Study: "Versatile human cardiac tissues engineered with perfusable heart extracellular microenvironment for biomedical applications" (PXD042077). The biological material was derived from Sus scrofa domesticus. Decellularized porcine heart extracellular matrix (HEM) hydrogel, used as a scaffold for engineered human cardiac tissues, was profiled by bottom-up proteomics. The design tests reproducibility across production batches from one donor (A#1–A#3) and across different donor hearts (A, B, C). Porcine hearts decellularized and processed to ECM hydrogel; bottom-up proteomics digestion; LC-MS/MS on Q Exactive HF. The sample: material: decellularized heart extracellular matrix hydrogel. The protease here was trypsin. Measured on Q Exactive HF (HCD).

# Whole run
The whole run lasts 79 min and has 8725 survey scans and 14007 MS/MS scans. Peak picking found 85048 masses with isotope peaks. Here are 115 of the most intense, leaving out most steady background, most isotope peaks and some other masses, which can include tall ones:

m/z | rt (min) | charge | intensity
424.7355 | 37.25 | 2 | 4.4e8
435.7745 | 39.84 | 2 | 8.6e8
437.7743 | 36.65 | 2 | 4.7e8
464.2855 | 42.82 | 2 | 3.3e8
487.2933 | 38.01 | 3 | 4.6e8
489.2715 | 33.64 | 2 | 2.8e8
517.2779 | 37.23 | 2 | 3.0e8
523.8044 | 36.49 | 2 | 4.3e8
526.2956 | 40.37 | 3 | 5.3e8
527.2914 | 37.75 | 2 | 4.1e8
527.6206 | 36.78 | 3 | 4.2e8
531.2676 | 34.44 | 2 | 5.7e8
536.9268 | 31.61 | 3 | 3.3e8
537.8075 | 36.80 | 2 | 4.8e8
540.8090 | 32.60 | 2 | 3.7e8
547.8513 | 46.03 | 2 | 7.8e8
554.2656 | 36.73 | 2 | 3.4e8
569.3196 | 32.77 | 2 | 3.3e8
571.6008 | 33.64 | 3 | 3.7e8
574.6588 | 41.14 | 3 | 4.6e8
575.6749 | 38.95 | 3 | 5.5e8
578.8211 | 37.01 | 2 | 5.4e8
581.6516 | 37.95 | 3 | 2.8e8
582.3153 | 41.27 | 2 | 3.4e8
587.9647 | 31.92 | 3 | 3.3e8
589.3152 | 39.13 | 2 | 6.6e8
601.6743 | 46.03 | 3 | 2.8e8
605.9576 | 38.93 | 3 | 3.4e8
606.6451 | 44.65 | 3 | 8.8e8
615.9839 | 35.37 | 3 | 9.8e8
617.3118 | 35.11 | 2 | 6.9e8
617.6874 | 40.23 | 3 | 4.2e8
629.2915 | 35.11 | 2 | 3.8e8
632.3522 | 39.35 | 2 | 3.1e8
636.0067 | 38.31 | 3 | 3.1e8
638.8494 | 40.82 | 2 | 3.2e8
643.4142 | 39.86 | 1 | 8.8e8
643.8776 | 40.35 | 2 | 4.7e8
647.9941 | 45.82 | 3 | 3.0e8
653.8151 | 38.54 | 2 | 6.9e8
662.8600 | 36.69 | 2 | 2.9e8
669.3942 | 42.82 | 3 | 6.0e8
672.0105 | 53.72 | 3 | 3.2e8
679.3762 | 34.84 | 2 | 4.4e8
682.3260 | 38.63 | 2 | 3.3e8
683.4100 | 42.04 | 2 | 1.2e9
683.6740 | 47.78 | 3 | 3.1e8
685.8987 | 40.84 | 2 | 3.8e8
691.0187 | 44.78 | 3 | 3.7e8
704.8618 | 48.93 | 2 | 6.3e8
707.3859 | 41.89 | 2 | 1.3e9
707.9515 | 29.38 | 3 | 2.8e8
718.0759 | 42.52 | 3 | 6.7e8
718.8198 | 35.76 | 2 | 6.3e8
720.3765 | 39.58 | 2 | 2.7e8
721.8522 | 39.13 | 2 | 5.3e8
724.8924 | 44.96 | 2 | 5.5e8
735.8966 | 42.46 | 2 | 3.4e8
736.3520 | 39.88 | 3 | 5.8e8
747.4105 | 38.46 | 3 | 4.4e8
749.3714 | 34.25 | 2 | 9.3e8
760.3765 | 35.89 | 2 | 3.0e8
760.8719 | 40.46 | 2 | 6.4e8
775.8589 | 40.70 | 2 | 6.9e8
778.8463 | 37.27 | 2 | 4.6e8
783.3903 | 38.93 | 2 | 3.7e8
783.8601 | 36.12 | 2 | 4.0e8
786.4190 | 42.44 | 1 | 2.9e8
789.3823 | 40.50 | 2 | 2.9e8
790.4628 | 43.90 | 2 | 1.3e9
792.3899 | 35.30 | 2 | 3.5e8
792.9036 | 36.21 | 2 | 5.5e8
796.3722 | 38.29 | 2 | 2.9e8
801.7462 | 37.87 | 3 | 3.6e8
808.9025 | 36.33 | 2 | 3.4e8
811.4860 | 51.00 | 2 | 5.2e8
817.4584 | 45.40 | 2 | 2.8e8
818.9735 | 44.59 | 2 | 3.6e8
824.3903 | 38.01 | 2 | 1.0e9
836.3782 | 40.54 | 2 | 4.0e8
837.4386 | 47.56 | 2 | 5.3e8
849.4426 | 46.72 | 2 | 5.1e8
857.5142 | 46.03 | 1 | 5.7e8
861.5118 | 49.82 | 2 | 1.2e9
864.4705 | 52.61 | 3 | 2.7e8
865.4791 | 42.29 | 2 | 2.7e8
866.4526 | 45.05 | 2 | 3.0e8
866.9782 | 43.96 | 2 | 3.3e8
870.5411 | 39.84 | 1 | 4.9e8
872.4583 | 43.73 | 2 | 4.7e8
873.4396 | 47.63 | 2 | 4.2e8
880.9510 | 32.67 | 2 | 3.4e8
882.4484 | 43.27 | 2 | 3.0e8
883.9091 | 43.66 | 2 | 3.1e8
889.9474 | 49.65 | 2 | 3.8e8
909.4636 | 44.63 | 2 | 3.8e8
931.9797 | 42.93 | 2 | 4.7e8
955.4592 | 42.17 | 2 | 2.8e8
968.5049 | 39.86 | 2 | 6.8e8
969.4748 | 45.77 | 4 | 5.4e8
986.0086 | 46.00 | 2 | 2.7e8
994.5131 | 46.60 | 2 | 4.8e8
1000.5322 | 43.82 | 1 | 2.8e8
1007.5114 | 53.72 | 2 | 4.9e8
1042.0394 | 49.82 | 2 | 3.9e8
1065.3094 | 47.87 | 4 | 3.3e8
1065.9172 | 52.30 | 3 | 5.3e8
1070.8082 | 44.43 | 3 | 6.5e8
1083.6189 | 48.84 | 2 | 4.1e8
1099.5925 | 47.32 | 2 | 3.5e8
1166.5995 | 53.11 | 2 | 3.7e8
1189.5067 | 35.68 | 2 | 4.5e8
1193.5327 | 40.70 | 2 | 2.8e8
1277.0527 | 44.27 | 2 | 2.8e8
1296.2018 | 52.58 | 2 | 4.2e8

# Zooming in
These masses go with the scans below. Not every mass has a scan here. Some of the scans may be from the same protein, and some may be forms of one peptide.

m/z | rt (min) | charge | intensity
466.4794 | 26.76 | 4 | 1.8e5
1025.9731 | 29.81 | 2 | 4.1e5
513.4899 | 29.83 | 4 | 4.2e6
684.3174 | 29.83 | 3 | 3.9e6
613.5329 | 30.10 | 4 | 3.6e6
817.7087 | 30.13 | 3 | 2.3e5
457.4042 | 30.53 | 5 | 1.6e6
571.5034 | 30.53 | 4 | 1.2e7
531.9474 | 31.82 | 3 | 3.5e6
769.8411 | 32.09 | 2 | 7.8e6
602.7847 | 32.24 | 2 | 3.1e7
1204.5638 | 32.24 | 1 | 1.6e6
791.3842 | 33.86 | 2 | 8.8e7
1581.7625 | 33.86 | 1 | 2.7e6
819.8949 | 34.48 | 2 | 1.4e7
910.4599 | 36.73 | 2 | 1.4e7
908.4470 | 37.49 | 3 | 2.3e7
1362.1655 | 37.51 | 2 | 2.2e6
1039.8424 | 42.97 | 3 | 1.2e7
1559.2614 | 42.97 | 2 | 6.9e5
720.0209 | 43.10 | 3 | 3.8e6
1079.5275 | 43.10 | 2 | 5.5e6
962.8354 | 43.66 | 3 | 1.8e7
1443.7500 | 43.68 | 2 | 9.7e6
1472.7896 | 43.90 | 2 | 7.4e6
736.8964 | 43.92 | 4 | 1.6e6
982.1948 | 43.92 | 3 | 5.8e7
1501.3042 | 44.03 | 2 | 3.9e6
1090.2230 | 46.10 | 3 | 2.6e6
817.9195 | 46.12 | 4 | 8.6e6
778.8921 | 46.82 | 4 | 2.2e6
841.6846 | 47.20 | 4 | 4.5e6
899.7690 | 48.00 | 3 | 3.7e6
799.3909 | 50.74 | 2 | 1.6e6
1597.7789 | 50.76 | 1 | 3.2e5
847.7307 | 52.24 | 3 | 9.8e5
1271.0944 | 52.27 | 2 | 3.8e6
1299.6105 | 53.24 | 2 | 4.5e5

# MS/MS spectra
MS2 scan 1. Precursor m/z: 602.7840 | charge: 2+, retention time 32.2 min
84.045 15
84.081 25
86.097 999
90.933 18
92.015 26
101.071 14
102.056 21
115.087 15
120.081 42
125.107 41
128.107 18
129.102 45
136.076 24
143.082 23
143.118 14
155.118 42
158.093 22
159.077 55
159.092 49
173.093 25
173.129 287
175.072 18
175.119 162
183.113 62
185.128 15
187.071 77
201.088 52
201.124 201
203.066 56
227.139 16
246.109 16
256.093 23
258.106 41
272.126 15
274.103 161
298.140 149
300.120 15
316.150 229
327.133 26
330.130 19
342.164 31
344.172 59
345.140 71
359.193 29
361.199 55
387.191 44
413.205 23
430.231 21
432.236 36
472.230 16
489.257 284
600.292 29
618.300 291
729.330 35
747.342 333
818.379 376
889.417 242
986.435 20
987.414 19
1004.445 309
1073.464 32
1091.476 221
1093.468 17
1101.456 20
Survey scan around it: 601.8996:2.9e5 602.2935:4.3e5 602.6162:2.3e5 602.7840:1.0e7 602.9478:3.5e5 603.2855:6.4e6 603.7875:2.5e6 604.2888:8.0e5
Ion assignments:
84.045: E-H2O immonium
86.097: L/I immonium
102.056: E immonium
115.087: AA-CO internal
143.082: AA internal
158.093: y1-NH3
159.077: DA-CO internal
159.092: W immonium
173.093: AE-CO internal
173.129: a2
175.072: SD-CO internal
175.119: y1
183.113: b2-H2O
187.071: DA internal
201.088: AE internal
201.124: b2
203.066: SD internal
256.093: SDA-H2O internal
272.126: AAE internal
274.103: SDA internal
298.140: b3-H2O
316.150: b3
330.130: AEE internal
344.172: y2-NH3
345.140: SDAA internal
359.193: a4
361.199: y2
387.191: b4
432.236: y3
472.230: y4-NH3
489.257: y4
600.292: y5-H2O
618.300: y5
729.330: y6-H2O
747.342: y6
818.379: y7
889.417: y8
986.435: y9-H2O
987.414: y9-NH3
1004.445: y9
1073.464: y10-H2O
1091.476: y10
Proposed sequence: LSDAAEEGAWR
Certainty: 99%

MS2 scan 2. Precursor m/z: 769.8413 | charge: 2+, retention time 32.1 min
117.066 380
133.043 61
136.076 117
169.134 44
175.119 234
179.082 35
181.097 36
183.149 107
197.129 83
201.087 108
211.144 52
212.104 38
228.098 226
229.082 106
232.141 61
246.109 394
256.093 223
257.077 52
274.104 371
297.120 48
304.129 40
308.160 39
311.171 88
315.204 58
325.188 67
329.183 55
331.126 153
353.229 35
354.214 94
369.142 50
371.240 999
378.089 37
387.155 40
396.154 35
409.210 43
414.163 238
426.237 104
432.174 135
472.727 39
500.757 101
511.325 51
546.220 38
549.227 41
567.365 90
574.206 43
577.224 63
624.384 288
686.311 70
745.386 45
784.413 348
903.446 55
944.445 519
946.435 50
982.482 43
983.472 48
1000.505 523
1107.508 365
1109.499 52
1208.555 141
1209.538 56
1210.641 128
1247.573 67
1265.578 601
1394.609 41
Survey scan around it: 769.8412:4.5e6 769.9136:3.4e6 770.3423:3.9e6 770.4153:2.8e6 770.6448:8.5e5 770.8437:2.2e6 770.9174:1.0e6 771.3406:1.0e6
Ion assignments:
117.066: a1
133.043: C(cam) immonium
136.076: Y immonium
169.134: PV-CO internal
175.119: y1
197.129: PV internal
246.109: a2
256.093: b2-H2O
274.104: b2
331.126: b3
353.229: y3-H2O
354.214: y3-NH3
371.240: y3
378.089: C[Carbamidomethyl]C[Carbamidomethyl]G internal
414.163: b4-H2O
432.174: b4
472.727: y8^2
567.365: y5
577.224: b5-H2O
624.384: y6
784.413: y7
944.445: y8
1107.508: y9
1208.555: y10
1247.573: y11-H2O
1265.578: y11
1394.609: y12
Proposed sequence: [Carbamidomethyl]-SEGTYC[Carbamidomethyl]C[Carbamidomethyl]GPVPVR
Certainty: 70%
Alternatives: SE[Carbamidomethyl]GTYC[Carbamidomethyl]C[Carbamidomethyl]GPVPVR (10%); anything else (20%)
The peaks do not settle the modification site.

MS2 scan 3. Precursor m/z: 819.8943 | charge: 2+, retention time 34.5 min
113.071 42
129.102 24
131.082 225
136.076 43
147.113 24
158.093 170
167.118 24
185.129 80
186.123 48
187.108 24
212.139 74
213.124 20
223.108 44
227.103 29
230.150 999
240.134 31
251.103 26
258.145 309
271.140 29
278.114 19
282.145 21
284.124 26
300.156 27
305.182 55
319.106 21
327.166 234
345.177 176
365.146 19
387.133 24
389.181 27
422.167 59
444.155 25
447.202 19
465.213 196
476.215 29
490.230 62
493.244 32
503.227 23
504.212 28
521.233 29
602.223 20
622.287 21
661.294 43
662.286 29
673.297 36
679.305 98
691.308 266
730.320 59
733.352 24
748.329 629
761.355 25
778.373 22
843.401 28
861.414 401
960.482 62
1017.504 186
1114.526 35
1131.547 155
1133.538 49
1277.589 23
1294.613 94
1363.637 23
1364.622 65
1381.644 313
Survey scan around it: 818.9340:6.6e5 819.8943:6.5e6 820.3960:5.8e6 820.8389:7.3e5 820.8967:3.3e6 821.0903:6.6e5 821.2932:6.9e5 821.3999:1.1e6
Ion assignments:
129.102: y1-H2O
131.082: a1
136.076: Y immonium
147.113: y1
187.108: VS internal
223.108: SY-CO internal
227.103: PE internal
230.150: a2
240.134: b2-H2O
251.103: SY internal
258.145: b2
271.140: NGV internal
278.114: YN internal
284.124: GPE internal
305.182: y3
319.106: C[Carbamidomethyl]GT internal
327.166: b3-H2O
345.177: b3
365.146: SYN internal
387.133: PEC[Carbamidomethyl] internal
422.167: SYNG internal
444.155: GPEC[Carbamidomethyl] internal
447.202: y4-H2O
465.213: y4
490.230: b4-H2O
622.287: b5
661.294: b6-H2O
673.297: y6-H2O
679.305: b6
691.308: y6
730.320: y7-H2O
748.329: y7
778.373: b7
843.401: y8-H2O
861.414: y8
960.482: y9
1017.504: y10
1114.526: y11-NH3
1131.547: y11
1277.589: y12-NH3
1294.613: y12
1363.637: y13-H2O
1364.622: y13-NH3
1381.644: y13
Proposed sequence: [Carbamidomethyl]-TVSYNGVLGPEC[Carbamidomethyl]GTK
Certainty: 50%
Alternatives: anything else (50%)

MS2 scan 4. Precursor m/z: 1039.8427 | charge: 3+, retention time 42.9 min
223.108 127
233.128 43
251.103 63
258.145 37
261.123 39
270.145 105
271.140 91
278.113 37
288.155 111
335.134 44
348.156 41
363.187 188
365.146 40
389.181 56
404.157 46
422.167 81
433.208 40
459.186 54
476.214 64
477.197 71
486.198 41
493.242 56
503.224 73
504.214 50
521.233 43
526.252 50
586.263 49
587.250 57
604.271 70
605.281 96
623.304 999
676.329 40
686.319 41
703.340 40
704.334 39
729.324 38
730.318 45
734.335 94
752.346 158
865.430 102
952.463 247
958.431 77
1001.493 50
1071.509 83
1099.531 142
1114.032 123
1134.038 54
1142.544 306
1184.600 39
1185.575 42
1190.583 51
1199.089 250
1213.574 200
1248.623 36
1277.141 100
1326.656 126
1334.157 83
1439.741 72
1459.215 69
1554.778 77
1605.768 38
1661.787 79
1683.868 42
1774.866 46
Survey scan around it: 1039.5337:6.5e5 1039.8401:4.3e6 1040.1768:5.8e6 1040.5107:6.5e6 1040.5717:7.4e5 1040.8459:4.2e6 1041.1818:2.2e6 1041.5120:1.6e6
Ion assignments:
223.108: SY-CO internal
233.128: PY-CO internal
251.103: SY internal
258.145: y2-H2O
261.123: PY internal
270.145: b3-H2O
271.140: NGV internal
278.113: YN internal
288.155: b3
335.134: YNG internal
348.156: PYS internal
363.187: y3
365.146: SYN internal
422.167: SYNG internal
433.208: b4-H2O
477.197: EPYS internal
526.252: y4
604.271: b6-H2O
623.304: y5
703.340: b7-H2O
734.335: y6-H2O
752.346: y6
865.430: y7
952.463: y8
1001.493: b19-NH3^2
1099.531: y9
1114.032: y19^2
1134.038: y20-NH3^2
1142.544: y20^2
1190.583: y21-NH3^2
1199.089: y21^2
1213.574: y10
1248.623: y22^2
1277.141: y23^2
1326.656: y11
1334.157: y24^2
1439.741: y12
1554.778: y13
Proposed sequence: TVSYNGVLGPEC[Carbamidomethyl]GTKDLLNFSLEPYSEK
Certainty: 99%

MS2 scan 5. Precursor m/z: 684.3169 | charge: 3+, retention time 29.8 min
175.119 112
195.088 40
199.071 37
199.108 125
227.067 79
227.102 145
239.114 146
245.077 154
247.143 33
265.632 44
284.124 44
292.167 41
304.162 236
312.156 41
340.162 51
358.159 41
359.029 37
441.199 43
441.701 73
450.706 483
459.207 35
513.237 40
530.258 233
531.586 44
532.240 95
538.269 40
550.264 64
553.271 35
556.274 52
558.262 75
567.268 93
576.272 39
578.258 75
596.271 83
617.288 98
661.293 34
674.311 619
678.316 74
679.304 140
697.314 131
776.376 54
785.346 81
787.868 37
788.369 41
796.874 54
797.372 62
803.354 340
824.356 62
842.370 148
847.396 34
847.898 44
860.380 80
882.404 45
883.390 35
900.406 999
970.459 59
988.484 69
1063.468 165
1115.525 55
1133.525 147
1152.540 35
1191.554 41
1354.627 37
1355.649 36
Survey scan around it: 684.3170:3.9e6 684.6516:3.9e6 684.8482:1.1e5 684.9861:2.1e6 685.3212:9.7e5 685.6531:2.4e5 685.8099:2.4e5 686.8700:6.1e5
Ion assignments:
175.119: y1
199.108: PE-CO internal
227.067: b2-H2O
227.102: PE internal
239.114: TH internal
245.077: b2
265.632: y4^2
284.124: PEG internal
292.167: YK internal
304.162: y2
340.162: THT internal
358.159: b3
441.199: b4-H2O
441.701: y8-H2O^2
450.706: y8^2
459.207: b4
530.258: y4
532.240: y9^2
556.274: TYKY internal
567.268: b9-H2O^2
576.272: b9^2
578.258: b5-H2O
596.271: b5
617.288: y5
674.311: y6
678.316: precursor-H2O^3
679.304: b6-H2O
697.314: b6
785.346: y7-H2O
787.868: y13-H2O^2
788.369: y13-H2O^2 13C
796.874: y13^2
797.372: y13^2 13C
803.354: y7
842.370: b7-H2O
847.396: y14^2
847.898: y14^2 13C
860.380: b7
882.404: y8-H2O
900.406: y8
970.459: b8-H2O
1063.468: y9
1133.525: b9-H2O
1191.554: y10
1354.627: y11
Proposed sequence: EDITHTYKYPEGSPEER
Certainty: 99%

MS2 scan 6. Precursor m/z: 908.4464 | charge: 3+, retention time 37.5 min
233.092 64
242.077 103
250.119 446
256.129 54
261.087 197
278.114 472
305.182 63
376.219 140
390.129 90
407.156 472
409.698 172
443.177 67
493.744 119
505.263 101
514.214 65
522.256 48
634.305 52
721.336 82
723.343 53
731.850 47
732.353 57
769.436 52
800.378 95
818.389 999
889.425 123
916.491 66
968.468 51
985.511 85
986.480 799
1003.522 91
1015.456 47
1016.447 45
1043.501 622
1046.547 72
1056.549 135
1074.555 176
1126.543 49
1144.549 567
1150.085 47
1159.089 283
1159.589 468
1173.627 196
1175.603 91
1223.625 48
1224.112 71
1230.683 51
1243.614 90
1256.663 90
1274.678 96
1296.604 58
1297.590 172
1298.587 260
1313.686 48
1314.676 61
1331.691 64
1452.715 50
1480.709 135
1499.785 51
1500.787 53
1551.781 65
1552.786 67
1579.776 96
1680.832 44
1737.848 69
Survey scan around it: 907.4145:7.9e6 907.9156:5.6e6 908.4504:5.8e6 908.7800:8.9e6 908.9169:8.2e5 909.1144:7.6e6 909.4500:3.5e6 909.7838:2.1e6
Ion assignments:
250.119: a2
256.129: TGP internal
261.087: b2-NH3
278.114: b2
305.182: y3
376.219: y4
390.129: b3-NH3
407.156: b3
409.698: y8^2
443.177: PSEE internal
493.744: y10^2
505.263: y5
514.214: PSEEA internal
522.256: y11^2
634.305: y6
721.336: y7
731.850: b13-H2O^2
732.353: b13-H2O^2 13C
800.378: y8-H2O
818.389: y8
889.425: y9
968.468: y10-H2O
986.480: y10
1043.501: y11
1126.543: y12-H2O
1144.549: y12
1150.085: y23-H2O^2
1159.089: y23^2
1159.589: y23^2 13C
1243.614: y13
1452.715: a13
1480.709: b13
1551.781: a14
1552.786: a14 13C
1579.776: b14
1680.832: b15
1737.848: b16
Proposed sequence: NYEPSVDRLTFSAVTGPAPSEEAGTK
Certainty: 99%

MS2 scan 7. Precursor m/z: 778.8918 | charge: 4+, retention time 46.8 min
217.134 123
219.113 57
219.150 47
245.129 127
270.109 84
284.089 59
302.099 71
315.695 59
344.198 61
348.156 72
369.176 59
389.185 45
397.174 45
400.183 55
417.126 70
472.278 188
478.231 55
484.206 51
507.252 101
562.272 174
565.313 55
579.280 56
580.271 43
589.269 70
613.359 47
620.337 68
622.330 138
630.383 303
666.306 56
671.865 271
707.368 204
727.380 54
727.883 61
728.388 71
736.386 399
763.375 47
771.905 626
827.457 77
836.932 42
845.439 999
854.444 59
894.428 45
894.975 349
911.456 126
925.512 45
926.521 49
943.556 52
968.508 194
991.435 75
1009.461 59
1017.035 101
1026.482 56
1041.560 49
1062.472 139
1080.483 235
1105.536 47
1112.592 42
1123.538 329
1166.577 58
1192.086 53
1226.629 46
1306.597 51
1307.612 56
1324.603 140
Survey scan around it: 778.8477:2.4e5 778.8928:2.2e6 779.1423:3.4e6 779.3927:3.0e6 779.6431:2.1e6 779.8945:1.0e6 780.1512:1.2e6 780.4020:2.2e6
Ion assignments:
217.134: PF-CO internal
219.113: FA internal
245.129: PF internal
284.089: b3-H2O
302.099: b3
315.695: y4^2
344.198: PFV internal
348.156: FAE internal
397.174: b4-H2O
400.183: VNAD internal
472.278: y7^2
478.231: KYDA internal
484.206: b5-H2O
565.313: y9^2
580.271: b11-H2O^2
589.269: b11^2
613.359: y4-NH3
622.330: y10^2
630.383: y4
671.865: y11^2
727.380: y12-H2O^2
727.883: y12-H2O^2 13C
728.388: y5-NH3
736.386: y12^2
771.905: y13^2
827.457: y6-NH3
836.932: y14-NH3^2
845.439: y14^2
894.428: b8
894.975: y15^2
926.521: y7-NH3
943.556: y7
968.508: y16^2
991.435: b9-H2O
1017.035: y17^2
1062.472: b10-H2O
1080.483: b10
1112.592: y9-NH3
1226.629: y10-NH3
1306.597: b12-H2O
1324.603: b12
Proposed sequence: EGDLSTKYDAPFVFAEVNADVVDWIRR
Certainty: 99%

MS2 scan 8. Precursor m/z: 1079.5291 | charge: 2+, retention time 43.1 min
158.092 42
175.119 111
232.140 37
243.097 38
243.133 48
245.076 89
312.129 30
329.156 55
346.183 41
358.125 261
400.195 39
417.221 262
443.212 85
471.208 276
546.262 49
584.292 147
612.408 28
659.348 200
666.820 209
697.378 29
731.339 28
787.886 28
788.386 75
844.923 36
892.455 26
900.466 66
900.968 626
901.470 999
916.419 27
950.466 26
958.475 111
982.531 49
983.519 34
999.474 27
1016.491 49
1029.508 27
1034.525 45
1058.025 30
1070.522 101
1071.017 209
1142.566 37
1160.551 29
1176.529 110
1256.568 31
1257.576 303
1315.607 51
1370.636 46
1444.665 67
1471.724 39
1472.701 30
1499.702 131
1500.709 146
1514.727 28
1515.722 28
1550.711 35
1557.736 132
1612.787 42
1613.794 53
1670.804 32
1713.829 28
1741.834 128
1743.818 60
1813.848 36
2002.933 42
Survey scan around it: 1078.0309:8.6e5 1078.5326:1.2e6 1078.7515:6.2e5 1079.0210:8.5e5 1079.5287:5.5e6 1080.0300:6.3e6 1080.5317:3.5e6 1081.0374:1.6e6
Ion assignments:
158.092: y1-NH3
175.119: y1
232.140: y2
243.097: b2
243.133: LE internal
245.076: ED internal
329.156: y3-NH3
346.183: y3
358.125: b3
400.195: y4-NH3
417.221: y4
443.212: a4
471.208: b4
546.262: y5
584.292: b5
659.348: y6
666.820: y11^2
697.378: b6
731.339: y12^2
787.886: y13^2
788.386: y7
892.455: y15-NH3^2
900.968: y15^2
901.470: y8
958.475: y16^2
999.474: y9-NH3
1016.491: y9
1070.522: precursor-H2O^2
1071.017: precursor-NH3^2
1176.529: y10
1257.576: b10
1315.607: y11-NH3
1499.702: b12
1500.709: b12 13C
1557.736: y13-NH3
1612.787: b13
1613.794: b13 13C
1670.804: y14-NH3
1713.829: a14
1741.834: b14
Proposed sequence: [Acetyl]-AEDLILERC[Carbamidomethyl]DLELEANGR
Certainty: 99%

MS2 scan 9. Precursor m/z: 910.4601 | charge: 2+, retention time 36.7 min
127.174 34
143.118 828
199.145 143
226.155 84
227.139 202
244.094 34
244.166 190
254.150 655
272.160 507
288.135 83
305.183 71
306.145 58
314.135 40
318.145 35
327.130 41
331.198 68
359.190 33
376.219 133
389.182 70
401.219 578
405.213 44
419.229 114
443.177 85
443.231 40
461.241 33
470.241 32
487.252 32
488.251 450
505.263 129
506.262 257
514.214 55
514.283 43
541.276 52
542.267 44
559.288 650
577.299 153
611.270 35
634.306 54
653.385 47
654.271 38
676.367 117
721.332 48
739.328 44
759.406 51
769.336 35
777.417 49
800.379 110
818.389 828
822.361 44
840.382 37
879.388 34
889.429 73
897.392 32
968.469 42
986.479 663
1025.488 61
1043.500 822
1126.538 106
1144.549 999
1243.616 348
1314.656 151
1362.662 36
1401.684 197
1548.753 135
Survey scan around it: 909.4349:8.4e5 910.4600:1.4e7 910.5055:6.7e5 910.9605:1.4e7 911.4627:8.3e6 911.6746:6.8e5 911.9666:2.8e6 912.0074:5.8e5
Compared with scan 6, this peptide measures about 903.41 Da lighter. The peaks in common include that scan's y6, y7, y8, y9, y10, y11, y12 and y13. Moved by the same mass: scan 6's b13 to 577.299 (b5 here), b14 to 676.367 (b6 here), b15 to 777.417 (b7 here).
Ion assignments:
143.118: a1
244.166: a2
254.150: b2-H2O
272.160: b2
288.135: FSA-H2O internal
305.183: y3
306.145: FSA internal
314.135: PSE internal
359.190: y4-NH3
376.219: y4
401.219: b3-H2O
405.213: FSAV internal
419.229: b3
443.177: PSEE internal
487.252: y5-H2O
488.251: b4-H2O
505.263: y5
506.262: b4
514.214: PSEEA internal
559.288: b5-H2O
577.299: b5
611.270: PAPSEE internal
634.306: y6
676.367: b6
721.332: y7
759.406: b7-H2O
777.417: b7
800.379: y8-H2O
818.389: y8
889.429: y9
968.469: y10-H2O
986.479: y10
1025.488: y11-H2O
1043.500: y11
1126.538: y12-H2O
1144.549: y12
1243.616: y13
1314.656: y14
1401.684: y15
1548.753: y16
Proposed sequence: [Carbamidomethyl]-LTFSAVTGPAPSEEAGTK
Certainty: 75%
Alternatives: anything else (25%)

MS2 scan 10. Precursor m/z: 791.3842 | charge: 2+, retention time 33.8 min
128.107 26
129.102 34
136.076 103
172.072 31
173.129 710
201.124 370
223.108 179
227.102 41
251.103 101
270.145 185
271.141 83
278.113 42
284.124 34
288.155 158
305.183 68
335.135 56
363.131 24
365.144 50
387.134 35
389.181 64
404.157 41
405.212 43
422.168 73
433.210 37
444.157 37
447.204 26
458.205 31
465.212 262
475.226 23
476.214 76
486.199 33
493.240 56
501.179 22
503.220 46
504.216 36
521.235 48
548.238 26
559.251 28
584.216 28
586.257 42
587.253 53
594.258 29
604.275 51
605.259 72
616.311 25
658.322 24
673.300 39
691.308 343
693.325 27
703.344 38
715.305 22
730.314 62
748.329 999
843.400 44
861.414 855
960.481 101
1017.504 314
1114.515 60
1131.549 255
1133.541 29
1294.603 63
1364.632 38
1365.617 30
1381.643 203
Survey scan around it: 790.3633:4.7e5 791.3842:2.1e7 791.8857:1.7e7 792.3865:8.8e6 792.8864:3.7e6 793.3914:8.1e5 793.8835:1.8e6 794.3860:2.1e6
Ion assignments:
129.102: y1-H2O
136.076: Y immonium
172.072: NG internal
173.129: a2
201.124: b2
223.108: SY-CO internal
227.102: PE internal
251.103: SY internal
270.145: b3-H2O
271.141: NGV internal
278.113: YN internal
284.124: GPE internal
288.155: b3
305.183: y3
335.135: YNG internal
365.144: SYN internal
387.134: PEC[Carbamidomethyl] internal
422.168: SYNG internal
433.210: b4-H2O
444.157: GPEC[Carbamidomethyl] internal
447.204: y4-H2O
465.212: y4
548.238: b5-NH3
594.258: y5
604.275: b6-H2O
605.259: b6-NH3
673.300: y6-H2O
691.308: y6
703.344: b7-H2O
730.314: y7-H2O
748.329: y7
843.400: y8-H2O
861.414: y8
960.481: y9
1017.504: y10
1114.515: y11-NH3
1131.549: y11
1294.603: y12
1381.643: y13
Proposed sequence: TVSYNGVLGPEC[Carbamidomethyl]GTK
Certainty: 99%

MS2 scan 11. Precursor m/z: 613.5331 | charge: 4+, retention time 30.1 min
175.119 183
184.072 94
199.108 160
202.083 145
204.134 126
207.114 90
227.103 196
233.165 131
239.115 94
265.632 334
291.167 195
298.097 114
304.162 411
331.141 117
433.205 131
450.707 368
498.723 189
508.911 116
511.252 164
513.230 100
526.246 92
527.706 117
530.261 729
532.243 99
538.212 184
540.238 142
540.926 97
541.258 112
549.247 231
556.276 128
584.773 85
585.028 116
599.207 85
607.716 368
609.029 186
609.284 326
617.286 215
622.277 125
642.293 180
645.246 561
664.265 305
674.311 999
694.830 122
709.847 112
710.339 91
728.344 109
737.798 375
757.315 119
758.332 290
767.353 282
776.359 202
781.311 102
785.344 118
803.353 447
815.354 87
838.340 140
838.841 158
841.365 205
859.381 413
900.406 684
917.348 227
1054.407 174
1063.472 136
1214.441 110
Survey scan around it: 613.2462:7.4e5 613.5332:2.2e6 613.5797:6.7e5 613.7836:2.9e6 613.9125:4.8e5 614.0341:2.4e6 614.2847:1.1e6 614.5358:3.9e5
Relative to scan 5, the neutral mass is about 400.17 Da heavier. Shared peaks include that scan's y4^2, y5, y6, y7, y8, y8^2, y9 and y9^2. Shifted by that mass, divided by the ion's charge: scan 5's b2 to 645.246 (b5 here), b3 to 758.332 (b6 here), b4 to 859.381 (b7 here), b9^2 to 776.359 (b12^2 here).
Ion assignments:
175.119: y1
199.108: PE-CO internal
227.103: PE internal
239.115: TH internal
265.632: y4^2
304.162: y2
433.205: y3
450.707: y8^2
498.723: b8^2
513.230: y4-NH3
530.261: y4
532.243: y9^2
540.238: b9-H2O^2
549.247: b9^2
556.276: TYKY internal
584.773: y19^4
585.028: y19^4 13C
609.029: precursor-H2O^4
609.284: precursor-H2O^4 13C
617.286: y5
645.246: b5
674.311: y6
694.830: b11^2
728.344: y12^2
758.332: b6
767.353: b12-H2O^2
776.359: b12^2
785.344: y7-H2O
803.353: y7
841.365: b7-H2O
859.381: b7
900.406: y8
1063.472: y9
Proposed sequence: DEREDITHTYKYPEGSPEER
Certainty: 99%

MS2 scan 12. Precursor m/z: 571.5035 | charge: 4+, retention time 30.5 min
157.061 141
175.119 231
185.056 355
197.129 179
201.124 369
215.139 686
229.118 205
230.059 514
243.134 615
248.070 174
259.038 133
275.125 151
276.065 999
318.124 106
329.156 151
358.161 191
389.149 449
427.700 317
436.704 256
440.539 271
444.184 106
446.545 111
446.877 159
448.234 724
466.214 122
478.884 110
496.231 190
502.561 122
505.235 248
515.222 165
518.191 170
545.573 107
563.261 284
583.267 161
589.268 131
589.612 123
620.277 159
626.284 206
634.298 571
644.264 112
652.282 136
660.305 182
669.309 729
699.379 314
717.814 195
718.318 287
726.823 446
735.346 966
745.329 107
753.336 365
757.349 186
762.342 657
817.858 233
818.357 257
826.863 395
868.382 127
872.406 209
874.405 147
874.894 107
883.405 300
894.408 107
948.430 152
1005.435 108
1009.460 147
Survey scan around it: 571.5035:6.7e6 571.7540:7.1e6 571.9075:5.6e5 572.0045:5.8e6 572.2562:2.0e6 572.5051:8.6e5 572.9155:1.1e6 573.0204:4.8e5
Ion assignments:
175.119: y1
201.124: DL-CO internal
215.139: LE-CO internal
229.118: DL internal
243.134: LE internal
248.070: a2
275.125: HH internal
276.065: b2
318.124: y2-NH3
329.156: N[Deamidated]GR internal
358.161: DLE internal
389.149: b3
427.700: y7-H2O^2
436.704: y7^2
444.184: N[Deamidated]GRD internal
446.545: y11^3
446.877: y11^3 13C
448.234: y3
466.214: GRDH internal
496.231: y8-H2O^2
505.235: y8^2
518.191: b4
563.261: y4
589.268: y15^3
634.298: y5
660.305: y11-H2O^2
669.309: y11^2
717.814: y12-H2O^2
718.318: y6-NH3
726.823: y12^2
735.346: y6
753.336: y13-H2O^2
762.342: y13^2
817.858: y14-H2O^2
818.357: y14-NH3^2
826.863: y14^2
872.406: y7
874.405: y15-H2O^2
874.894: y15-NH3^2
883.405: y15^2
1009.460: y8
Proposed sequence: C[Carbamidomethyl]DLELEAN[Deamidated]GRDHHTADLC[Carbamidomethyl]R
Certainty: 99%

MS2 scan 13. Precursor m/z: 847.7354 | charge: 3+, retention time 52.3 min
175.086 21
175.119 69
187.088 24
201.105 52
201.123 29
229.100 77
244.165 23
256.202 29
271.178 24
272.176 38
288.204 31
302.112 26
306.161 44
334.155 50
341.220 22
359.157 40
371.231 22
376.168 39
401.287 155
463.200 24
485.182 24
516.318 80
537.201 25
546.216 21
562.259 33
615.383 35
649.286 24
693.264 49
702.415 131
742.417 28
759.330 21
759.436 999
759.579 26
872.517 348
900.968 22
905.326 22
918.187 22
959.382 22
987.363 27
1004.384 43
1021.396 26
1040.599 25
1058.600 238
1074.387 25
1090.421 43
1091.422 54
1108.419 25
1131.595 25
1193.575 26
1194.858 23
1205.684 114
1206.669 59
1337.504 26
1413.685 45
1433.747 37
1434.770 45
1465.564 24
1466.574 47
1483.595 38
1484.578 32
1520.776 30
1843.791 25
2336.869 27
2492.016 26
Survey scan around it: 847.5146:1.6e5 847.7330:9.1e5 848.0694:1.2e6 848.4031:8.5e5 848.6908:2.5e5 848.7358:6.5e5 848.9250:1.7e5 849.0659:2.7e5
Ion assignments:
175.119: y1
201.105: PM-CO internal
229.100: PM internal
271.178: y2-NH3
288.204: y2
302.112: b2
306.161: FW-CO internal
334.155: FW internal
359.157: DGVS internal
376.168: PMF internal
401.287: y3
463.200: SPMF internal
516.318: y4
615.383: y5
693.264: b5
702.415: y6
742.417: y7-NH3
759.436: y7
872.517: y8
1004.384: b9-NH3
1021.396: b9
1040.599: y9-H2O
1058.600: y9
1090.421: b10-H2O
1091.422: b10-NH3
1108.419: b10
1205.684: y10
1433.747: y12
1465.564: b13-H2O
1466.574: b13-NH3
1483.595: b13
1520.776: y13
Proposed sequence: WDNNYGDGVSPMFWIGSVDILR
Certainty: 99%

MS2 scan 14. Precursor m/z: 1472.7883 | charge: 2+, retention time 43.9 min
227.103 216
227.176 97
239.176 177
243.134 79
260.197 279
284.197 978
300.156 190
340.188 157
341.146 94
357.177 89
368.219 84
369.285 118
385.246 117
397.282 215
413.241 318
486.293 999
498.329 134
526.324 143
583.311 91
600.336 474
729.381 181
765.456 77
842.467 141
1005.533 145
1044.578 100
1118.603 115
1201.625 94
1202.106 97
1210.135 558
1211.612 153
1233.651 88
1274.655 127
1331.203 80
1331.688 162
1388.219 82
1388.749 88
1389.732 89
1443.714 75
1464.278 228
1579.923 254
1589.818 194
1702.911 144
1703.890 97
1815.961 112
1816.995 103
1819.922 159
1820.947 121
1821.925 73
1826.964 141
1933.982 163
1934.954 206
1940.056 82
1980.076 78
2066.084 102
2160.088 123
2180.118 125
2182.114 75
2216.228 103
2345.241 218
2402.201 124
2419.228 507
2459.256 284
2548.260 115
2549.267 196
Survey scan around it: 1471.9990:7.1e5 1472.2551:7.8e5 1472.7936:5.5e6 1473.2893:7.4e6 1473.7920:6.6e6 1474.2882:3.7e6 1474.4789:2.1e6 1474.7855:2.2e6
Ion assignments:
227.103: EP internal
227.176: LL internal
243.134: IE internal
260.197: y2
284.197: b3
340.188: IEP internal
341.146: ENP internal
357.177: LEN internal
369.285: a4
397.282: b4
486.293: y4
498.329: a5
526.324: b5
583.311: y5-NH3
600.336: y5
729.381: y6
765.456: b8
842.467: y7
1005.533: y8
1118.603: y9
1201.625: y21-NH3^2
1210.135: y21^2
1233.651: y10
1274.655: y22^2
1331.203: y23^2
1389.732: y11
1464.278: precursor-NH3^2
1589.818: y13
1702.911: y14
1815.961: y15
1826.964: b17
1940.056: b18
2066.084: y17
2180.118: y18
2216.228: b20
2345.241: b21
2402.201: y21-NH3
2419.228: y21
2459.256: b22
2548.260: y22
2549.267: y22 13C
Proposed sequence: GLLIEPAANSYLLAERDIYLENPEIK
Certainty: 99%

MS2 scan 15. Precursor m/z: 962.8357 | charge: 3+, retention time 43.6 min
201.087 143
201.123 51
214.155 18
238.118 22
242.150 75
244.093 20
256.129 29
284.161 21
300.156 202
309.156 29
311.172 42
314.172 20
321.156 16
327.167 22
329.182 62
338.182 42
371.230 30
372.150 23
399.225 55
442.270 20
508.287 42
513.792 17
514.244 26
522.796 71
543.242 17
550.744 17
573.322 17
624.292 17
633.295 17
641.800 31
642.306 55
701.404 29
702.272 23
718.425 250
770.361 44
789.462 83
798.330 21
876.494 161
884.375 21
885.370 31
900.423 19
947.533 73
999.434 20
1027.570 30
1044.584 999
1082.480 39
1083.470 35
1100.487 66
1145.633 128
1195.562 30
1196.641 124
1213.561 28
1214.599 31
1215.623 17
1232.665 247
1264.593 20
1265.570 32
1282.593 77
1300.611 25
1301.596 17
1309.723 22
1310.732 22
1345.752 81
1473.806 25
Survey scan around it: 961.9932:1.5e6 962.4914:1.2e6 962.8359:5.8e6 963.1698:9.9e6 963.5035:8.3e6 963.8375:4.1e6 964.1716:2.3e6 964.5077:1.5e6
Ion assignments:
201.087: b2
201.123: LS internal
214.155: LQ-CO internal
238.118: PAS-H2O internal
242.150: LQ internal
244.093: DQ internal
256.129: PAS internal
300.156: b3
311.172: NTL-H2O internal
314.172: VVD internal
321.156: y2-NH3
327.167: PASA internal
329.182: NTL internal
338.182: y2
371.230: a4
372.150: DQQ internal
399.225: b4
508.287: y4
513.792: y10-H2O^2
522.796: y10^2
573.322: y11^2
624.292: b6-H2O
642.306: b6
701.404: y6-NH3
718.425: y6
770.361: b7
789.462: y7
876.494: y8
947.533: y9
999.434: b9
1044.584: y10
1082.480: b10-H2O
1083.470: b10-NH3
1100.487: b10
1145.633: y11
1195.562: b11-H2O
1213.561: b11
1232.665: y12
1282.593: b12-H2O
1300.611: b12
1345.752: y13
1473.806: y14
Proposed sequence: AEVVDQQDNTLSLQLSTPASAPIGLYR
Certainty: 99%

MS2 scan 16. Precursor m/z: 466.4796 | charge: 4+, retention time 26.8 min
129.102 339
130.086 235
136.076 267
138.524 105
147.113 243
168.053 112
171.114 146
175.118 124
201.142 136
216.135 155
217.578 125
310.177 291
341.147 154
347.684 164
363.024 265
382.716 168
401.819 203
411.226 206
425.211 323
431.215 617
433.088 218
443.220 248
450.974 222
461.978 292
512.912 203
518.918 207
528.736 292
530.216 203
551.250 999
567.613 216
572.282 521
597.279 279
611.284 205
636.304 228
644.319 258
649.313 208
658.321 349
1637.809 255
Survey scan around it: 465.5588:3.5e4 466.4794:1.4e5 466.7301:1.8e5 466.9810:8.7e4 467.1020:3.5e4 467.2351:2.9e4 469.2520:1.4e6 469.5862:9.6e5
Ion assignments:
129.102: y1-H2O
130.086: y1-NH3
136.076: Y immonium
147.113: y1
216.135: a2
310.177: y2
411.226: y3
431.215: y10^3
461.978: precursor-H2O^4
551.250: b9^2
572.282: b5
649.313: b11-H2O^2
658.321: b11^2
Proposed sequence: [Carbamidomethyl]-SVGRDEREDITHTYK
Certainty: 40%
Alternatives: anything else (60%)

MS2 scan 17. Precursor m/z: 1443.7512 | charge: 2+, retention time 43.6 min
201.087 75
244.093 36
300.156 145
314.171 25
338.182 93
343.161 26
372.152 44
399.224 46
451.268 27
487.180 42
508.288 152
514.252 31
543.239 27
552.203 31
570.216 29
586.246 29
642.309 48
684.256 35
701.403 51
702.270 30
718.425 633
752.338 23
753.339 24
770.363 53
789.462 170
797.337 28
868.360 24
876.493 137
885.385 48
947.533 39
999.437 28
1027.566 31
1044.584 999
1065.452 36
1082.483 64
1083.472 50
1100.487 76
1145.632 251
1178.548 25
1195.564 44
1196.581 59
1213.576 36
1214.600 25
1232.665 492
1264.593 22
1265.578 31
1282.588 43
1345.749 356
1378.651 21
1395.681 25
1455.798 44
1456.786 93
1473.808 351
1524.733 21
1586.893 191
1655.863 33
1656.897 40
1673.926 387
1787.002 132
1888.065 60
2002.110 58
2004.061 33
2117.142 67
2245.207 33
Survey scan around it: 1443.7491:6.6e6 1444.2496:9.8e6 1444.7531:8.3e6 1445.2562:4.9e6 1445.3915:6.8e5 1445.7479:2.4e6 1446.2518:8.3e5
The same neutral mass as scan 15, in a different charge state and at about the same time. Recurring here: scan 15's y7, y8, y9, y10, y11, y12, y13 and y14.
Ion assignments:
201.087: b2
244.093: DQ internal
300.156: b3
314.171: VVD internal
338.182: y2
343.161: VDQ internal
372.152: DQQ internal
399.224: b4
451.268: y3
487.180: DQQD internal
508.288: y4
514.252: b5
642.309: b6
701.403: y6-NH3
718.425: y6
753.339: b7-NH3
770.363: b7
789.462: y7
876.493: y8
947.533: y9
999.437: b9
1027.566: y10-NH3
1044.584: y10
1082.483: b10-H2O
1100.487: b10
1145.632: y11
1195.564: b11-H2O
1213.576: b11
1232.665: y12
1282.588: b12-H2O
1345.749: y13
1395.681: b13-H2O
1455.798: y14-H2O
1456.786: y14-NH3
1473.808: y14
1524.733: b14-NH3
1586.893: y15
1656.897: y16-NH3
1673.926: y16
1787.002: y17
1888.065: y18
2002.110: y19
2117.142: y20
Proposed sequence: AEVVDQQDNTLSLQLSTPASAPIGLYR
Certainty: 99%

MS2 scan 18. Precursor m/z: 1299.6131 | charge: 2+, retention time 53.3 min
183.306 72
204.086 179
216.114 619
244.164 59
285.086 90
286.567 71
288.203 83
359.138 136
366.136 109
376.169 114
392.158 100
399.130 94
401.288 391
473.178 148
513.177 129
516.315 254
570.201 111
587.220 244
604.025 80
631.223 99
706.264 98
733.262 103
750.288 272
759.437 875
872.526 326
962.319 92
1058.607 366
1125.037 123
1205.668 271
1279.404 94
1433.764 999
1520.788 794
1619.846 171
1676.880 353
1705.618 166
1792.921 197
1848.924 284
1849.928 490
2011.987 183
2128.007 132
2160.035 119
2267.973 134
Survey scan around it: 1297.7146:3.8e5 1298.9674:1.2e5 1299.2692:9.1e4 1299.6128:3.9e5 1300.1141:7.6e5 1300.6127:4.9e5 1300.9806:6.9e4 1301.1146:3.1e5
Compared with scan 13, the neutral mass is about 57.03 Da heavier. Shared peaks include scan 13's y3, y4, y7, y8, y9, y10, y12 and y13. Moved by the same mass: that scan's b2 to 359.138, b5 to 750.288.
Ion assignments:
216.114: a1
288.203: y2
359.138: b2
376.169: PMF internal
392.158: NNY internal
401.288: y3
473.178: b3
516.315: y4
570.201: b4-NH3
587.220: b4
733.262: b5-NH3
750.288: b5
759.437: y7
872.526: y8
962.319: b8-NH3
1058.607: y9
1205.668: y10
1433.764: y12
1520.788: y13
1619.846: y14
1676.880: y15
1848.924: y17
1849.928: y17 13C
2011.987: y18
Proposed sequence: [Carbamidomethyl]-WDNNYGDGVSPMFWIGSVDILR
Certainty: 70%
Alternatives: anything else (30%)

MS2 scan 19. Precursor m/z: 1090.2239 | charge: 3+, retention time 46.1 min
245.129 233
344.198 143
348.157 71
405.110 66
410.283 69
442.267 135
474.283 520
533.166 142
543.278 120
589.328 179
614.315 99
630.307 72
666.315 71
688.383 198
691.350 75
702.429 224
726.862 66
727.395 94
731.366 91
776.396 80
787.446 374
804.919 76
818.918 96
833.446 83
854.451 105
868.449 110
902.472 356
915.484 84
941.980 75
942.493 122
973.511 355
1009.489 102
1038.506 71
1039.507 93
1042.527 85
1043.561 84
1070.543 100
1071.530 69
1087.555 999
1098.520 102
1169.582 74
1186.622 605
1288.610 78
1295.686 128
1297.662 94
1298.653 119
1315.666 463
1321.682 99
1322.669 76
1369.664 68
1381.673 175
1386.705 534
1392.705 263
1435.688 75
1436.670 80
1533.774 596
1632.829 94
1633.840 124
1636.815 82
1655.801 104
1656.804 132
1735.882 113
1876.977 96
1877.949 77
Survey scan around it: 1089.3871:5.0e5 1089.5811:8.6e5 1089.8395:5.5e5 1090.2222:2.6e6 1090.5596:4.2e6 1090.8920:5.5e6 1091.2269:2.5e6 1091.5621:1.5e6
Ion assignments:
245.129: PF internal
344.198: PFV internal
348.157: FAE internal
442.267: b4
474.283: y3
614.315: b6
688.383: y5
691.350: PFVFAE internal
727.395: b7
787.446: y6
818.918: b15^2
868.449: b16^2
902.472: y7
915.484: b9
941.980: b17^2
973.511: y8
1043.561: b10
1070.543: y9-NH3
1087.555: y9
1169.582: y10-NH3
1186.622: y10
1297.662: y11-H2O
1298.653: y11-NH3
1315.666: y11
1321.682: b12
1369.664: y12-NH3
1386.705: y12
1392.705: b13
1533.774: y13
1632.829: y14
1633.840: y14 13C
1636.815: b15
1735.882: b16
1876.977: y16
Proposed sequence: AIKEGDLSTKYDAPFVFAEVNADVVDWIR
Certainty: 99%

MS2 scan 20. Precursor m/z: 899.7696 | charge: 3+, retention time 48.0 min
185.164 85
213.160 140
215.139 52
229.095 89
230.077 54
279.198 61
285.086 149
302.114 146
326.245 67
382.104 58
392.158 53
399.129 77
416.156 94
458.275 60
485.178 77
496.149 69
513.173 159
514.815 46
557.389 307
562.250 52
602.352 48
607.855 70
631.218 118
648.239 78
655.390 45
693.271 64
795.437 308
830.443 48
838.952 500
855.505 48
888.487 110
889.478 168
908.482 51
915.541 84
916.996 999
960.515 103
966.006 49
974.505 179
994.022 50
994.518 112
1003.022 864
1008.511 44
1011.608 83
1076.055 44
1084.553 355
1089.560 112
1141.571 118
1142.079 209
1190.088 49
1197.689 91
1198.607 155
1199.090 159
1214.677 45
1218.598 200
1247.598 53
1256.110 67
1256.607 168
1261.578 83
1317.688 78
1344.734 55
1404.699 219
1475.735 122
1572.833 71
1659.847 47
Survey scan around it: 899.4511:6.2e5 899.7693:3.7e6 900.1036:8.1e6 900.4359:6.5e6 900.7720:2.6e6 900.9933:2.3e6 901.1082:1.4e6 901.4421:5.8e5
Relative to scan 13, this peptide measures about 156.10 Da heavier. Shared peaks include that scan's b2. Shifted by that mass: scan 13's y3 to 557.389 (y4 here), y7 to 915.541 (y8 here).
Ion assignments:
229.095: NN internal
230.077: DN internal
279.198: y4^2
302.114: b2
392.158: NNY internal
399.129: b3-NH3
416.156: b3
458.275: y8^2
513.173: b4-NH3
514.815: y9^2
557.389: y4
562.250: PMFW internal
607.855: y10^2
655.390: y5-NH3
795.437: y13^2
830.443: y14-NH3^2
838.952: y14^2
888.487: y15^2
908.482: y16-NH3^2
915.541: y8
916.996: y16^2
966.006: y17-NH3^2
974.505: y17^2
994.022: y18-H2O^2
994.518: y18-H2O^2 13C
1003.022: y18^2
1084.553: y19^2
1141.571: y20^2
1142.079: y20^2 13C
1190.088: y21-NH3^2
1198.607: y21^2
1247.598: y22-NH3^2
1256.110: y22^2
1256.607: y22^2 13C
1344.734: y11-NH3
1572.833: y13-NH3
Proposed sequence: WDNNYGDGVSPMFWIGSVDILRR
Certainty: 99%

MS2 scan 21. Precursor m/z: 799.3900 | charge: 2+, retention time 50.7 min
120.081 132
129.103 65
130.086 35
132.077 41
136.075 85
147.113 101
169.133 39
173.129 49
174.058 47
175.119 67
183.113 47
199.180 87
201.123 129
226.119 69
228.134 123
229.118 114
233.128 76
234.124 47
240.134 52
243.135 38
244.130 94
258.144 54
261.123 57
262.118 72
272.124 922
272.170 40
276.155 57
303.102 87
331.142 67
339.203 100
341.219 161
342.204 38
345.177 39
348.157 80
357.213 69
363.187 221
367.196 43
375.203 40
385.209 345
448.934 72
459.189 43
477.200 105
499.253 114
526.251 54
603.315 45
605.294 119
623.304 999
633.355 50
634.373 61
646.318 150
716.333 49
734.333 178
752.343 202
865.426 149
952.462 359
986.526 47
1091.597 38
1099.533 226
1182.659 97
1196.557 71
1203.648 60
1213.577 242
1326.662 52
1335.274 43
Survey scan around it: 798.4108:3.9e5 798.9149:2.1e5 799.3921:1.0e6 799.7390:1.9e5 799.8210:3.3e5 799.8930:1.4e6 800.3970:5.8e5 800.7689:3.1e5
Compared with scan 4, this peptide measures about 1519.74 Da lighter. Recurring here: that scan's y4, y5, y6, y7, y8, y9, y10 and y11.
Ion assignments:
120.081: F immonium
129.103: y1-H2O
130.086: y1-NH3
136.075: Y immonium
147.113: y1
173.129: SL-CO internal
183.113: SL-H2O internal
201.123: SL internal
228.134: LN internal
233.128: PY-CO internal
234.124: NF-CO internal
243.135: LE internal
244.130: a2
258.144: y2-H2O
261.123: PY internal
262.118: NF internal
272.124: b2
276.155: y2
341.219: LLN internal
345.177: y3-H2O
348.157: PYS internal
357.213: a3
363.187: y3
367.196: b3-H2O
375.203: LNF internal
385.209: b3
477.200: EPYS internal
499.253: b4
526.251: y4
605.294: y5-H2O
623.304: y5
646.318: b5
734.333: y6-H2O
752.343: y6
865.426: y7
952.462: y8
1099.533: y9
1196.557: y10-NH3
1213.577: y10
1326.662: y11
Proposed sequence: [Carbamyl]-DLLNFSLEPYSEK
Certainty: 85%
Alternatives: anything else (15%)

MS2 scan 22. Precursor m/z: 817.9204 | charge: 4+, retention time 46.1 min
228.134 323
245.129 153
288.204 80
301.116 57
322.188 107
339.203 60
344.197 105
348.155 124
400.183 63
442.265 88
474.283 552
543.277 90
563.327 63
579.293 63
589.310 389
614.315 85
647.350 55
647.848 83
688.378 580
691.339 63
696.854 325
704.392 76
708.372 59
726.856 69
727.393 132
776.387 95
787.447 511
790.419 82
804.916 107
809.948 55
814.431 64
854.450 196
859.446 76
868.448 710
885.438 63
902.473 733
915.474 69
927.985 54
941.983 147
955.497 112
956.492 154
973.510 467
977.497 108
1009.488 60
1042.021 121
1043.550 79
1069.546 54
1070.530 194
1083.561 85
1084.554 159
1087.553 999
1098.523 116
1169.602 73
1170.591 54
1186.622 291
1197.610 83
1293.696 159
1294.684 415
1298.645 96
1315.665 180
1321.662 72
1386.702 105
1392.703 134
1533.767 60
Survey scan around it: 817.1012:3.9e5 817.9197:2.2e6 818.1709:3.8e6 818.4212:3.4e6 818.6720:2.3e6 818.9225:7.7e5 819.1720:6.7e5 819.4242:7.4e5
The same neutral mass as scan 19, at another charge and at about the same time. The peaks in common include that scan's y6, y7, y8, y9, y10, y11, y12 and y13.
Ion assignments:
245.129: PF internal
288.204: y2
301.116: NAD internal
344.197: PFV internal
348.155: FAE internal
400.183: VNAD internal
442.265: b4
474.283: y3
589.310: y4
614.315: b6
688.378: y5
696.854: b13^2
727.393: b7
787.447: y6
814.431: b8
859.446: b16-H2O^2
868.448: b16^2
885.438: y7-NH3
902.473: y7
915.474: b9
941.983: b17^2
955.497: y8-H2O
956.492: y8-NH3
973.510: y8
977.497: b18^2
1042.021: b19^2
1069.546: y9-H2O
1070.530: y9-NH3
1087.553: y9
1169.602: y10-NH3
1186.622: y10
1298.645: y11-NH3
1315.665: y11
1321.662: b12
1386.702: y12
1392.703: b13
1533.767: y13
Proposed sequence: AIKEGDLSTKYDAPFVFAEVNADVVDWIR
Certainty: 99%

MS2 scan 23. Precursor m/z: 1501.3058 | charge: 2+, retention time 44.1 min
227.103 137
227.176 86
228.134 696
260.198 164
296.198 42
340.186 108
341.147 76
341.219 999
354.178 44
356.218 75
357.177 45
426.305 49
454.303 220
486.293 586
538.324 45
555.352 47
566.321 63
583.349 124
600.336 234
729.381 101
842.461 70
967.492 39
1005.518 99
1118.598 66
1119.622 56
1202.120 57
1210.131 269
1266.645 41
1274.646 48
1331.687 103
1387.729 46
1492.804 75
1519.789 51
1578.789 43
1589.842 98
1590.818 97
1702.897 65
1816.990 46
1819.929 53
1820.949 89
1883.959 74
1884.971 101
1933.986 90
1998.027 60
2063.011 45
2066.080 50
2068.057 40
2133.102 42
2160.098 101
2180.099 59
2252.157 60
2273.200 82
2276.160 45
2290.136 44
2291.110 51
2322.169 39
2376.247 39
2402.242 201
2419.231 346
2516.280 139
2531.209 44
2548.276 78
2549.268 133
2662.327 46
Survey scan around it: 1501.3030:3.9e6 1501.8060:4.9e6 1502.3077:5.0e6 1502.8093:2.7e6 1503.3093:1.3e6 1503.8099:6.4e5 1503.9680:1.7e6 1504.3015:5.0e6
Relative to scan 14, the neutral mass is about 57.04 Da heavier. Shared peaks include that scan's y13, y14, y17, y18, y21, y21^2, y22 and y22^2. Moved by the same mass: scan 14's b5 to 583.349, b17 to 1883.959, b21 to 2402.242, b22 to 2516.280.
Ion assignments:
227.103: EP internal
227.176: LL internal
228.134: b2
260.198: y2
340.186: IEP internal
341.147: ENP internal
341.219: b3
354.178: PAAN internal
356.218: LIE internal
357.177: LEN internal
426.305: a4
454.303: b4
486.293: y4
555.352: a5
583.349: b5
600.336: y5
729.381: y6
842.461: y7
1005.518: y8
1118.598: y9
1210.131: y21^2
1274.646: y22^2
1387.729: y24^2
1492.804: precursor-NH3^2
1589.842: y13
1702.897: y14
1883.959: b17
1884.971: b17 13C
2066.080: y17
2160.098: b19
2180.099: y18
2273.200: b20
2322.169: y20
2402.242: b21
2419.231: y21
2516.280: b22
2548.276: y22
2549.268: y22 13C
Proposed sequence: [Carbamidomethyl]-GLLIEPAANSYLLAERDIYLENPEIK
Certainty: 75%
Alternatives: anything else (25%)

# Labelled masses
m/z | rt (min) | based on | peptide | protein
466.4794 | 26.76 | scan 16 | [Carbamidomethyl]-SVGRDEREDITHTYK (only a guess) | TGM2, if the peptide is right
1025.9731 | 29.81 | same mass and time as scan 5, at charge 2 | EDITHTYKYPEGSPEER | TGM2
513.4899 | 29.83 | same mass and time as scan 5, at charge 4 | EDITHTYKYPEGSPEER | TGM2
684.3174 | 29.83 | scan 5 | EDITHTYKYPEGSPEER | TGM2
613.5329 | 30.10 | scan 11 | DEREDITHTYKYPEGSPEER | TGM2
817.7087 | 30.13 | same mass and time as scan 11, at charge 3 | DEREDITHTYKYPEGSPEER | TGM2
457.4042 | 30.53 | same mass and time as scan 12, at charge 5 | C[Carbamidomethyl]DLELEAN[Deamidated]GRDHHTADLC[Carbamidomethyl]R | TGM2
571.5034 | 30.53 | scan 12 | C[Carbamidomethyl]DLELEAN[Deamidated]GRDHHTADLC[Carbamidomethyl]R | TGM2
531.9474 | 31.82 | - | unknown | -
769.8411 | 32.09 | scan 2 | [Carbamidomethyl]-SEGTYC[Carbamidomethyl]C[Carbamidomethyl]GPVPVR (uncertain) | TGM2, if the peptide is right
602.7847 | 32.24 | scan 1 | LSDAAEEGAWR | TGM2
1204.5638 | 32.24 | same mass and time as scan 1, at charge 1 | LSDAAEEGAWR | TGM2
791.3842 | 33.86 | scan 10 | TVSYNGVLGPEC[Carbamidomethyl]GTK | TGM2
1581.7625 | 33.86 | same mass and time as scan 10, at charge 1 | TVSYNGVLGPEC[Carbamidomethyl]GTK | TGM2
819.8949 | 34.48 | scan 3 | [Carbamidomethyl]-TVSYNGVLGPEC[Carbamidomethyl]GTK (uncertain) | TGM2, if the peptide is right
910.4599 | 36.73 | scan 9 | [Carbamidomethyl]-LTFSAVTGPAPSEEAGTK (uncertain) | TGM2, if the peptide is right
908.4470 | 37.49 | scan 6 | NYEPSVDRLTFSAVTGPAPSEEAGTK | TGM2
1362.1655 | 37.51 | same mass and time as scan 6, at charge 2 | NYEPSVDRLTFSAVTGPAPSEEAGTK | TGM2
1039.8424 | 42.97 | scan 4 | TVSYNGVLGPEC[Carbamidomethyl]GTKDLLNFSLEPYSEK | TGM2
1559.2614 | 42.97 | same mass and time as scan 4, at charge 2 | TVSYNGVLGPEC[Carbamidomethyl]GTKDLLNFSLEPYSEK | TGM2
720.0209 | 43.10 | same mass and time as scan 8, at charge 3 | [Acetyl]-AEDLILERC[Carbamidomethyl]DLELEANGR | TGM2
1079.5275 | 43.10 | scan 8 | [Acetyl]-AEDLILERC[Carbamidomethyl]DLELEANGR | TGM2
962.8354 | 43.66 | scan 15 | AEVVDQQDNTLSLQLSTPASAPIGLYR | TGM2
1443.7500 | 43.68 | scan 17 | AEVVDQQDNTLSLQLSTPASAPIGLYR | TGM2
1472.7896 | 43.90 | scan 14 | GLLIEPAANSYLLAERDIYLENPEIK | TGM2
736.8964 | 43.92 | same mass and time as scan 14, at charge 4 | GLLIEPAANSYLLAERDIYLENPEIK | TGM2
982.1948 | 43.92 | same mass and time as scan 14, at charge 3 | GLLIEPAANSYLLAERDIYLENPEIK | TGM2
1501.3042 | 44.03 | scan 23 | [Carbamidomethyl]-GLLIEPAANSYLLAERDIYLENPEIK (uncertain) | TGM2, if the peptide is right
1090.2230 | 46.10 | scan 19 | AIKEGDLSTKYDAPFVFAEVNADVVDWIR | TGM2
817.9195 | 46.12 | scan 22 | AIKEGDLSTKYDAPFVFAEVNADVVDWIR | TGM2
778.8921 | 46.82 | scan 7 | EGDLSTKYDAPFVFAEVNADVVDWIRR | TGM2
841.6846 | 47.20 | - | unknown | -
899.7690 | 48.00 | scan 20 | WDNNYGDGVSPMFWIGSVDILRR | TGM2
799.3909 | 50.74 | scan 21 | [Carbamyl]-DLLNFSLEPYSEK | TGM2
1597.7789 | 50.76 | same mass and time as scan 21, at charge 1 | [Carbamyl]-DLLNFSLEPYSEK | TGM2
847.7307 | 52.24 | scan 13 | WDNNYGDGVSPMFWIGSVDILR | TGM2
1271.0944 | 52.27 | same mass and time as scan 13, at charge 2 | WDNNYGDGVSPMFWIGSVDILR | TGM2
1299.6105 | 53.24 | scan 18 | [Carbamidomethyl]-WDNNYGDGVSPMFWIGSVDILR (uncertain) | TGM2, if the peptide is right

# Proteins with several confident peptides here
- Scans 1, 4, 5, 6, 7, 8, 10, 11, 12, 13, 14, 15, 17, 19, 20, 21 and 22: 15 peptides of Protein-glutamine gamma-glutamyltransferase 2 (TGM2, A0A0B8RZZ6). These scans cover residues 2-28, 49-74, 79-116, 241-263, 378-407, 434-453, 513-540 and 565-590 of its 687 residues. Scans 2, 3, 9, 16, 18 and 23 may belong here too.